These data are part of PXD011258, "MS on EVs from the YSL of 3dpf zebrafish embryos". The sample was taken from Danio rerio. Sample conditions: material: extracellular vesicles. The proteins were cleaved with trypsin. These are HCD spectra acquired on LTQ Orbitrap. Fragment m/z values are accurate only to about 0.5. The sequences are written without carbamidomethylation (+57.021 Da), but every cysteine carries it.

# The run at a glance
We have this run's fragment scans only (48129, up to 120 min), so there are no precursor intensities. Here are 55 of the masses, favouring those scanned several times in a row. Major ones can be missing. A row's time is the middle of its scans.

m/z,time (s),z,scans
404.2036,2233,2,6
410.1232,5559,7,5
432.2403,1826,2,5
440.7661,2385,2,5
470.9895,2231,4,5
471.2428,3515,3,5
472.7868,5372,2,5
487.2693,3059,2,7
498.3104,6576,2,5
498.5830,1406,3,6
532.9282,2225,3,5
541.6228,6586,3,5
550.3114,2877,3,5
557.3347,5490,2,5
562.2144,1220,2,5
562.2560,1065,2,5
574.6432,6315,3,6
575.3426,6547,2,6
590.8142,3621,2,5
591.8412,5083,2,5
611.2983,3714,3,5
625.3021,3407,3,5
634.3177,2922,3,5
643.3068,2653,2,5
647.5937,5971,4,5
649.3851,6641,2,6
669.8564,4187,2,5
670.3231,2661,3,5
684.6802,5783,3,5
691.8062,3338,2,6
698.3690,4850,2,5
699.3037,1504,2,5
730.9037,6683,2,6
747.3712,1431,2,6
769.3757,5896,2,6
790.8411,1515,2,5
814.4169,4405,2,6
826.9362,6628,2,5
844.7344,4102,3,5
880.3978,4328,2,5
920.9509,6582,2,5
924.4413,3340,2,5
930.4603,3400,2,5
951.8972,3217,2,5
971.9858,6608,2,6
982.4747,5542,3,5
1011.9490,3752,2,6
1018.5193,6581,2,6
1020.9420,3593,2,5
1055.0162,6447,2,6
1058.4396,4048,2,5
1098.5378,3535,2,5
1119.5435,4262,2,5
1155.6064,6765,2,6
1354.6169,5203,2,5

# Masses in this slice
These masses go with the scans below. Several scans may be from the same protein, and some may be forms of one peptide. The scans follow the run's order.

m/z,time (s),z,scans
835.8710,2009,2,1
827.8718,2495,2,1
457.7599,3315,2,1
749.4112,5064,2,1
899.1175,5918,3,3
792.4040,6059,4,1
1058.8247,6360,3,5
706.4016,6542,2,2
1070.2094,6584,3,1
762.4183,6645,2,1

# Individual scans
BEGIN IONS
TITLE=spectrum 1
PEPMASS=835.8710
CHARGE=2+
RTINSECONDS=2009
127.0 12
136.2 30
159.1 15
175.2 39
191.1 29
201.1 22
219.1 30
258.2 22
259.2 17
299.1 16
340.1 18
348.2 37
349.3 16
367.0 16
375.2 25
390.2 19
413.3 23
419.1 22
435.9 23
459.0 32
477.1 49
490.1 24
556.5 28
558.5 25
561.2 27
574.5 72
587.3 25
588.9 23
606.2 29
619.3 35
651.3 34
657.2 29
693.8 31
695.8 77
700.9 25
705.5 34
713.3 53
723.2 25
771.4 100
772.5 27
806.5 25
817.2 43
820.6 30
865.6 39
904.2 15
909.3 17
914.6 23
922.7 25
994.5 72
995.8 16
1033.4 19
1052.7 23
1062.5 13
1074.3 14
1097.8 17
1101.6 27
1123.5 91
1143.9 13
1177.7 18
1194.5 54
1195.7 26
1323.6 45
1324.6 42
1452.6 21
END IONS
Leading candidate: M(+15.99)AEEAEEQYQATVR
Chance of being right: 0.99
Other candidates: none
Protein: Protein sel-1 homolog 1 (sel1l, Q5RIK6)
Matched peaks:
imm. Y	136.2
y1	175.2
a2	191.1
b2-H2O	201.1
b2	219.1
b3	348.2
y3	375.2
b4	477.1
y5	574.5
b7	806.5
y7	865.6
y8	994.5
y9	1123.5
y10	1194.5
y10 isotope	1195.7
y11	1323.6
y11 isotope	1324.6
y12	1452.6

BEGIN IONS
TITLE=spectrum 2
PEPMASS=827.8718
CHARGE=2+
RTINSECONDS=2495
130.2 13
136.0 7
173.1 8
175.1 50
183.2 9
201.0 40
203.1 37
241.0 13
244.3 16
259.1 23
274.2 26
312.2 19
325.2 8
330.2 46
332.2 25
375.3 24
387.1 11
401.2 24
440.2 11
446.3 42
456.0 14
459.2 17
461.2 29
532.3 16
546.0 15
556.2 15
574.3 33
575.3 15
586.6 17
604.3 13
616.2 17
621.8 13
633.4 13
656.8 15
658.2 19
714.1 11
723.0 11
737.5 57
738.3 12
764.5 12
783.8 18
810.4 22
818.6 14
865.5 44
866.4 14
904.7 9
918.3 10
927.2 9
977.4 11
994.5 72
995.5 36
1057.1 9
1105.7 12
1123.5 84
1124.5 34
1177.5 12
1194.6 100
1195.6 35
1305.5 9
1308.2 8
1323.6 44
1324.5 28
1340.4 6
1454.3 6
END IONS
Relative to scan 1, the neutral mass is about 16.00 Da lighter. Shared peaks include scan 1's y3, y5, y7, y8, y9, y10 and y11. Shifted by that mass: that scan's b2 to 203.1, b3 to 332.2, b4 to 461.2.
Leading candidate: MAEEAEEQYQATVR
Chance of being right: 0.99
Other candidates: none
Protein: Protein sel-1 homolog 1 (sel1l, Q5RIK6)
Matched peaks:
imm. Y	136.0
y1 or a2	175.1
b2	203.1
y2	274.2
b3	332.2
y3	375.3
y4	446.3
b4	461.2
b5	532.3
y5	574.3
y5 isotope	575.3
a6	633.4
y6	737.5
y6 isotope	738.3
y7	865.5
y7 isotope	866.4
b8	918.3
y8-NH3	977.4
y8	994.5
y8 isotope	995.5
y9	1123.5
y9 isotope	1124.5
y10-NH3	1177.5
y10	1194.6
y10 isotope	1195.6
y11	1323.6
y11 isotope	1324.5

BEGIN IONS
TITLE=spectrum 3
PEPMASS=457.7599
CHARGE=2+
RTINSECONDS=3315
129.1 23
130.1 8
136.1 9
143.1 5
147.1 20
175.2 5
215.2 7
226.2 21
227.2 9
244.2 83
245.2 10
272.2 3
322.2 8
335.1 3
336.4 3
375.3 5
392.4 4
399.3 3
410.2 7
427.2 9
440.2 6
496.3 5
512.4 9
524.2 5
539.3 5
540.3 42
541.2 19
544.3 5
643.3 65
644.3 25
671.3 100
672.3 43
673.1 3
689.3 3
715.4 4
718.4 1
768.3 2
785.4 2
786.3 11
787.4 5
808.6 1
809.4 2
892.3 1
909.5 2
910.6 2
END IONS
Leading candidate: KPTVNMPK
Chance of being right: 0.99
Other candidates: none
Protein: Neuroblast differentiation-associated protein AHNAK (si:ch211-125o16.4, A0A8M2B557)
Matched peaks:
y1-H2O	129.1
y1	147.1
b2	226.2
y2	244.2
y3	375.3
a5	512.4
b5	540.3
b5 isotope	541.2
a6	643.3
b6	671.3
b6 isotope	672.3
y6	689.3
y7	786.3
y7 isotope	787.4

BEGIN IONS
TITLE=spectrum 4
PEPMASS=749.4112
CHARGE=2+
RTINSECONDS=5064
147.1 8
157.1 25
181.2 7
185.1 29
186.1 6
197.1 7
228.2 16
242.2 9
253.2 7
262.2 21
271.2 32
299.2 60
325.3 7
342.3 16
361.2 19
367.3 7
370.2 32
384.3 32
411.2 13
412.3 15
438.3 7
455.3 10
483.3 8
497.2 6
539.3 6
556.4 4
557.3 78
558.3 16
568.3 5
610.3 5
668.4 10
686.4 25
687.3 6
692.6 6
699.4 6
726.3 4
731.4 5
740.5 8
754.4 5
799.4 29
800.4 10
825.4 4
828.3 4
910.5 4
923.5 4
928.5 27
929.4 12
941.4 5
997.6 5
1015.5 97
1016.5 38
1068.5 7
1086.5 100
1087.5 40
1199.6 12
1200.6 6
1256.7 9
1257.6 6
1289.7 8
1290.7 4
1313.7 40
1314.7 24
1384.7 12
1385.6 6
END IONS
Leading candidate: IAGGLASELEPVVDK
Chance of being right: 0.99
Other candidates: none
Protein: Apolipoprotein A-II (apoa2, B3DFP9)
Matched peaks:
y1	147.1
a2	157.1
b2	185.1
b3	242.2
y2	262.2
a4	271.2
b4	299.2
y3	361.2
a5	384.3
b5	412.3
a6	455.3
b6	483.3
y5-H2O	539.3
y5	557.3
y5 isotope	558.3
y6-H2O	668.4
y6	686.4
y6 isotope	687.3
b8	699.4
p-H2O 2+	740.5
y7	799.4
y7 isotope	800.4
y8-H2O	910.5
b10-H2O	923.5
y8	928.5
y8 isotope	929.4
b10	941.4
y9-H2O	997.6
y9	1015.5
y9 isotope	1016.5
y10-H2O	1068.5
y10	1086.5
y10 isotope	1087.5
y11	1199.6
y11 isotope	1200.6
y12	1256.7
y12 isotope	1257.6
y13	1313.7
y13 isotope	1314.7
y14	1384.7
y14 isotope	1385.6

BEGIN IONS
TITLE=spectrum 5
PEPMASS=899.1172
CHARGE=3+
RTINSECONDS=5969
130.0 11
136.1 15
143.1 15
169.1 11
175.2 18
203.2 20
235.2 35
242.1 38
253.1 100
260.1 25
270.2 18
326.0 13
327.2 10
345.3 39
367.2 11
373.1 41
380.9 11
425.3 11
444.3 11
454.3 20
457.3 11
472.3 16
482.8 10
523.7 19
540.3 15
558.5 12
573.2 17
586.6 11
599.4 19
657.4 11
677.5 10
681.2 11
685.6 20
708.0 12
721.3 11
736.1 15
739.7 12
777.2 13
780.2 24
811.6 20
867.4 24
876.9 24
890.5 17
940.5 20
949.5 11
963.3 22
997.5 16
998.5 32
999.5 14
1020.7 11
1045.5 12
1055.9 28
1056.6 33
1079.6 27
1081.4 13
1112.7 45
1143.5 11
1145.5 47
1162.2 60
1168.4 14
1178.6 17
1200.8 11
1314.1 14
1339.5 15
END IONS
Leading candidate: TTGIVLDAGDGVTHNVPVYEGYALPH
Chance of being right: 0.99
Other candidates: none
Protein: Actin alpha cardiac muscle 1b (actc1b, Q9I8V1)
Matched peaks:
imm. Y	136.1
a2	175.2
b2	203.2
y2-H2O	235.2
b3-H2O	242.1
y2	253.1
b3	260.1
b4	373.1
a5	444.3
b5-H2O	454.3
b5	472.3
y10 2+	573.2
y6	657.4
y16 2+	876.9
y8	949.5
y18 2+	963.3
y19 2+	998.5
y20 2+	1055.9
b12-H2O	1081.4
y21 2+	1112.7
y10	1145.5
y22 2+	1162.2

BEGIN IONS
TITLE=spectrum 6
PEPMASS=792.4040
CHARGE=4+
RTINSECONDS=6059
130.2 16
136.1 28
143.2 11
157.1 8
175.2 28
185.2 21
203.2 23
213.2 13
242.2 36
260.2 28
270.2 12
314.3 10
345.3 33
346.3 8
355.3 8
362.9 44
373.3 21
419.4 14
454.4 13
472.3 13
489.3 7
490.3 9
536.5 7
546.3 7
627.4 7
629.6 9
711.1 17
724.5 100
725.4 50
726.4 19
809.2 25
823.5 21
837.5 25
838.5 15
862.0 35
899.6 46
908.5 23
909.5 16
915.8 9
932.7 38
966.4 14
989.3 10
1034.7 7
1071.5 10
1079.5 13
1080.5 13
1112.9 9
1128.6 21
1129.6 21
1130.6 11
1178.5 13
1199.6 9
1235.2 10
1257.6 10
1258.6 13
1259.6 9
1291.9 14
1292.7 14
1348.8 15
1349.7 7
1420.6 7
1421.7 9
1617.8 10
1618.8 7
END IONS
Against scan 5, the neutral mass is about 471.26 Da heavier. Shared peaks include that scan's b2, b3 and b4. Moved by the same mass, divided by the ion's charge: that scan's y2 to 724.5 (y6 here), y6 to 1128.6 (y10 here), y8 to 1420.6 (y12 here), y10 2+ to 809.2 (y14 2+ here), y16 2+ to 1112.9 (y20 2+ here).
Leading candidate: TTGIVLDAGDGVTHNVPVYEGYALPHAIMR
Chance of being right: 0.99
Other candidates: none
Protein: Actin alpha cardiac muscle 1b (actc1b, Q9I8V1)
Matched peaks:
imm. Y	136.1
y1-H2O	157.1
y1	175.2
b2-H2O	185.2
b2	203.2
b3-H2O	242.2
b3	260.2
y5 2+	314.3
a4	345.3
b4-H2O	355.3
y6 2+	362.9
b4	373.3
y3 or y7 2+	419.4
y4	490.3
y9 2+	536.5
y5	627.4
y11 2+	629.6
y12 2+	711.1
y6	724.5
y6 isotope	725.4
y14 2+	809.2
y23 3+	823.5
y7	837.5
y7 isotope	838.5
y25 3+	899.6
y8	908.5
y8 isotope	909.5
y16 2+	915.8
y18 2+	1034.7
y9	1071.5
y20 2+	1112.9
y10	1128.6
y11	1257.6
y24 2+	1291.9
y12	1420.6

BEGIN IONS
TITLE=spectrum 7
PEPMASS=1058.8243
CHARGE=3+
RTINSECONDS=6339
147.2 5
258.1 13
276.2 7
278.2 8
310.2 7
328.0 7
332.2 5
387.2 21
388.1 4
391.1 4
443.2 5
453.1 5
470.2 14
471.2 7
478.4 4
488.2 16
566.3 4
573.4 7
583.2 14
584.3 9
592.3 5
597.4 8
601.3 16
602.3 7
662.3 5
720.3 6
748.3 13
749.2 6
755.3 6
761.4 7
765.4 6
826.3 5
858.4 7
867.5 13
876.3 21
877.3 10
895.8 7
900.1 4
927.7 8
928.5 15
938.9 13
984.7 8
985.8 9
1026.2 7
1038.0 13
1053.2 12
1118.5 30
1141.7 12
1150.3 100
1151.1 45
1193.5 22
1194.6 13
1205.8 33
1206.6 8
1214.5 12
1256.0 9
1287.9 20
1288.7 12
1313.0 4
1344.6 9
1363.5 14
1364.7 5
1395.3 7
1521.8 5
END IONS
Leading candidate: CPETLFQPSFIGM(+15.99)ESAGIHETAYNSIMK
Chance of being right: 0.99
Other candidates: none
Protein: Actin alpha cardiac muscle 1b (actc1b, Q9I8V1)
Matched peaks:
y1	147.2
b2	258.1
y2	278.2
b3	387.2
b3 isotope	388.1
y3	391.1
b4-H2O	470.2
y4	478.4
b4	488.2
a5	573.4
b5-H2O	583.2
y5	592.3
y10 2+	597.4
b5	601.3
b5 isotope	602.3
a6	720.3
b6	748.3
b6 isotope	749.2
y6	755.3
y14 2+	761.4
b7-H2O	858.4
b7	876.3
b7 isotope	877.3
y17 2+	927.7
y18 2+	984.7
p-H2O 3+	1053.2
y21 2+	1150.3
y10	1193.5
y10 isotope	1194.6
y22 2+	1214.5
y23 2+	1287.9
y24 2+	1344.6
y14	1521.8

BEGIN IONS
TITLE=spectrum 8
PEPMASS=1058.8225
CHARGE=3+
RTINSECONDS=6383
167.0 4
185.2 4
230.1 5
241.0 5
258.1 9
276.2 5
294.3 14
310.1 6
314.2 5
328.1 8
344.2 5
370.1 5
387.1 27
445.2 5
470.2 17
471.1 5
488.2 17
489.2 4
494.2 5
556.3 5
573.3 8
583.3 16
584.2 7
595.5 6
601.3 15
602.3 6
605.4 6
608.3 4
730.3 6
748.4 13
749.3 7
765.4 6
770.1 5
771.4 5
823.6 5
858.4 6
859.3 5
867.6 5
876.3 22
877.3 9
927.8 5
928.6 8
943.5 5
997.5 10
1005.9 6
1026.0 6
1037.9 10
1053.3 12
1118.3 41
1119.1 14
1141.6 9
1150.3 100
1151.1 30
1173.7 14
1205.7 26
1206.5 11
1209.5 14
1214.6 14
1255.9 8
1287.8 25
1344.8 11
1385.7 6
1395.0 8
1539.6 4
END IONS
The same precursor as scan 7. A modification may sit on another residue here, which would move the fragments between the two sites. The peaks in common include scan 7's b2, b3, b4, b5, b6, b7, y21 2+ and y23 2+.
Leading candidate: CPETLFQPSFIGMESAGIHETAYNSIM(+15.99)K
Chance of being right: 0.90
Other candidates: none
Protein: Actin alpha cardiac muscle 1b (actc1b, Q9I8V1)
Matched peaks:
a2	230.1
b2	258.1
y2-H2O	276.2
y2	294.3
b3	387.1
b4-H2O	470.2
b4-H2O isotope	471.1
b4	488.2
b4 isotope	489.2
y4	494.2
y15 3+	556.3
a5	573.3
b5-H2O	583.3
b5-H2O isotope	584.2
b5	601.3
b5 isotope	602.3
y10 2+	605.4
y5	608.3
b6-H2O	730.3
b6	748.4
b6 isotope	749.3
y6	771.4
b7-H2O	858.4
b7	876.3
b7 isotope	877.3
y8	943.5
y21 2+	1150.3
y10	1209.5
y23 2+	1287.8
y25-H2O 2+	1385.7

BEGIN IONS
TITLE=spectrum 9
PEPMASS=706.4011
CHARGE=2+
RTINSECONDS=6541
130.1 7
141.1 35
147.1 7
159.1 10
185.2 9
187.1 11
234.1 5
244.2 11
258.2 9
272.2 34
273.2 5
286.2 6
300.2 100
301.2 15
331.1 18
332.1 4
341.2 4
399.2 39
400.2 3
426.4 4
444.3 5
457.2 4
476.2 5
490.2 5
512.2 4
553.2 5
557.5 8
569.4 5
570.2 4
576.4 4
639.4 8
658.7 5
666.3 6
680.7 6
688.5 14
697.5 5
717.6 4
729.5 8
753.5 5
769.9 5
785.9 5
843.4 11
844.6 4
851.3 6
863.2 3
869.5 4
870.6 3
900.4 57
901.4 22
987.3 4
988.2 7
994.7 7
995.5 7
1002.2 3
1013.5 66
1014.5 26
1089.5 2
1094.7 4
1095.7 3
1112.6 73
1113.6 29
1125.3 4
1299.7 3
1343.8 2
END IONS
Leading candidate: IWVLGNGDLLSPK
Chance of being right: 0.99
Other candidates: none
Protein: Very-long-chain 3-oxoacyl-CoA reductase-A (hsd17b12a, Q6P3L6)
Matched peaks:
y1-NH3	130.1
y1	147.1
imm. W	159.1
y2	244.2
a2	272.2
b2	300.2
y3	331.1
b3	399.2
b3 isotope	400.2
y4	444.3
b4	512.2
y5	557.5
b5	569.4
b6-NH3	666.3
p-H2O 2+	697.5
y7	729.5
y8	843.4
y8 isotope	844.6
y9	900.4
y9 isotope	901.4
y10	1013.5
y10 isotope	1014.5
y11-H2O	1094.7
y11	1112.6
y11 isotope	1113.6

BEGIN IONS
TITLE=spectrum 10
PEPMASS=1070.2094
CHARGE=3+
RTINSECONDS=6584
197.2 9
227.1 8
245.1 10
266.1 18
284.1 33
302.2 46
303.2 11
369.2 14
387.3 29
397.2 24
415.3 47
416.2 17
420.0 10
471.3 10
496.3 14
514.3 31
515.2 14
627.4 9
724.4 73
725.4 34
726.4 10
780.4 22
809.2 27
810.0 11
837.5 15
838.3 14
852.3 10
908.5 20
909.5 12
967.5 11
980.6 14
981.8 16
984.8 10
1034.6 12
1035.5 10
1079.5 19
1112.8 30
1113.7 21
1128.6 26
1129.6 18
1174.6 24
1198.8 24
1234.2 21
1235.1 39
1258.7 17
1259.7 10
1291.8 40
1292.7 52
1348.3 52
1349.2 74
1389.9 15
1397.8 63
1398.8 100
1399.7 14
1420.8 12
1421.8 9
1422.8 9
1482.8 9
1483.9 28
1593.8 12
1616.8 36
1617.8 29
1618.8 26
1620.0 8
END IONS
Relative to scan 6, this peptide measures about 42.02 Da heavier. The peaks in common include scan 6's y6, y7, y8, y10, y12, y14 2+, y18 2+ and y20 2+. Moved by the same mass: scan 6's b2 to 245.1, b3 to 302.2, b4 to 415.3.
Leading candidate: (+42.01)-TTGIVLDAGDGVTHNVPVYEGYALPHAIMR
Chance of being right: 0.75
Other candidates: none
Protein: Actin alpha cardiac muscle 1b (actc1b, Q9I8V1), if the peptide is right
Matched peaks:
b2-H2O	227.1
b2	245.1
b3-H2O	284.1
b3	302.2
a4	387.3
b4-H2O	397.2
b4	415.3
b4 isotope	416.2
b5-H2O	496.3
b5	514.3
b5 isotope	515.2
b6 or y5	627.4
y6	724.4
y6 isotope	725.4
y14 2+	809.2
y7	837.5
y8	908.5
y8 isotope	909.5
b19-H2O 2+ or b10-H2O	967.5
y18 2+	1034.6
y20 2+	1112.8
y10	1128.6
y10 isotope	1129.6
y22 2+	1198.8
y23 2+ or b24-H2O 2+	1234.2
y24 2+ or b25 2+	1291.8
y25 2+	1348.3
y26 2+	1397.8
y12	1420.8
y12 isotope	1421.8
y28 2+	1482.8
y14	1616.8
y14 isotope	1617.8

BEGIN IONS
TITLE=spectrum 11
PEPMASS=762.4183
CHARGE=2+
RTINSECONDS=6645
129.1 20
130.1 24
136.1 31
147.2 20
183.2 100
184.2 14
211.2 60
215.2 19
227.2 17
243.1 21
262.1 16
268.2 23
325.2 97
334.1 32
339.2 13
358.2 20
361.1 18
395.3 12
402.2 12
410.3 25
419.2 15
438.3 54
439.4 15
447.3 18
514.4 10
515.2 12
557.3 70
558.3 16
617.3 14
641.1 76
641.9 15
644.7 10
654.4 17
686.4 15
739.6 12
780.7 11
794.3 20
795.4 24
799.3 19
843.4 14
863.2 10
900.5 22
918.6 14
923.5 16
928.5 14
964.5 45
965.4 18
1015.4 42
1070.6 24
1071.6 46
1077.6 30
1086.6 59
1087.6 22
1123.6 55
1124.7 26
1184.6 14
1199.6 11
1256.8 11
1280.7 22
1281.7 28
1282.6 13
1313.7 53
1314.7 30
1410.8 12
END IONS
Relative to scan 4, this peptide measures about 26.01 Da heavier. The peaks in common include scan 4's y5, y6, y7, y8, y9, y10, y11 and y13. Moved by the same mass: scan 4's b2 to 211.2, b3 to 268.2, b4 to 325.2, b5 to 438.3.
Leading candidate: (+26.02)-IAGGLASELEPVVDK
Chance of being right: 0.85
Other candidates: none
Protein: Apolipoprotein A-II (apoa2, B3DFP9)
Matched peaks:
y1-H2O	129.1
y1-NH3	130.1
y1	147.2
a2	183.2
b2	211.2
y2	262.1
b3	268.2
b4	325.2
y3	361.1
a5	410.3
b5	438.3
b5 isotope	439.4
y5	557.3
y5 isotope	558.3
y6	686.4
y7	799.3
y8	928.5
y9	1015.4
y10	1086.6
y10 isotope	1087.6
y11	1199.6
y13	1313.7
y13 isotope	1314.7

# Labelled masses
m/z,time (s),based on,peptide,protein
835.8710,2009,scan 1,M(+15.99)AEEAEEQYQATVR,sel1l
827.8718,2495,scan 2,MAEEAEEQYQATVR,sel1l
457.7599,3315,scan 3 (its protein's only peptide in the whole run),KPTVNMPK,si:ch211-125o16.4 (rests on one peptide)
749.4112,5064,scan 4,IAGGLASELEPVVDK,apoa2
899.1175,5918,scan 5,TTGIVLDAGDGVTHNVPVYEGYALPH,actc1b
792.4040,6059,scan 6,TTGIVLDAGDGVTHNVPVYEGYALPHAIMR,actc1b
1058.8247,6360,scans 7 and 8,CPETLFQPSFIGM(+15.99)ESAGIHETAYNSIMK,actc1b
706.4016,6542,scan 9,IWVLGNGDLLSPK,hsd17b12a
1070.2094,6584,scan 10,(+42.01)-TTGIVLDAGDGVTHNVPVYEGYALPHAIMR (uncertain),"actc1b, if the peptide is right"
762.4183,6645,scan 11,(+26.02)-IAGGLASELEPVVDK,apoa2

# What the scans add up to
- Scans 5, 6, 7 and 8: 3 peptides of Actin alpha cardiac muscle 1b (actc1b, Q9I8V1). These scans cover residues 150-179 and 259-286 of its 377 residues. Scan 10 may belong here too.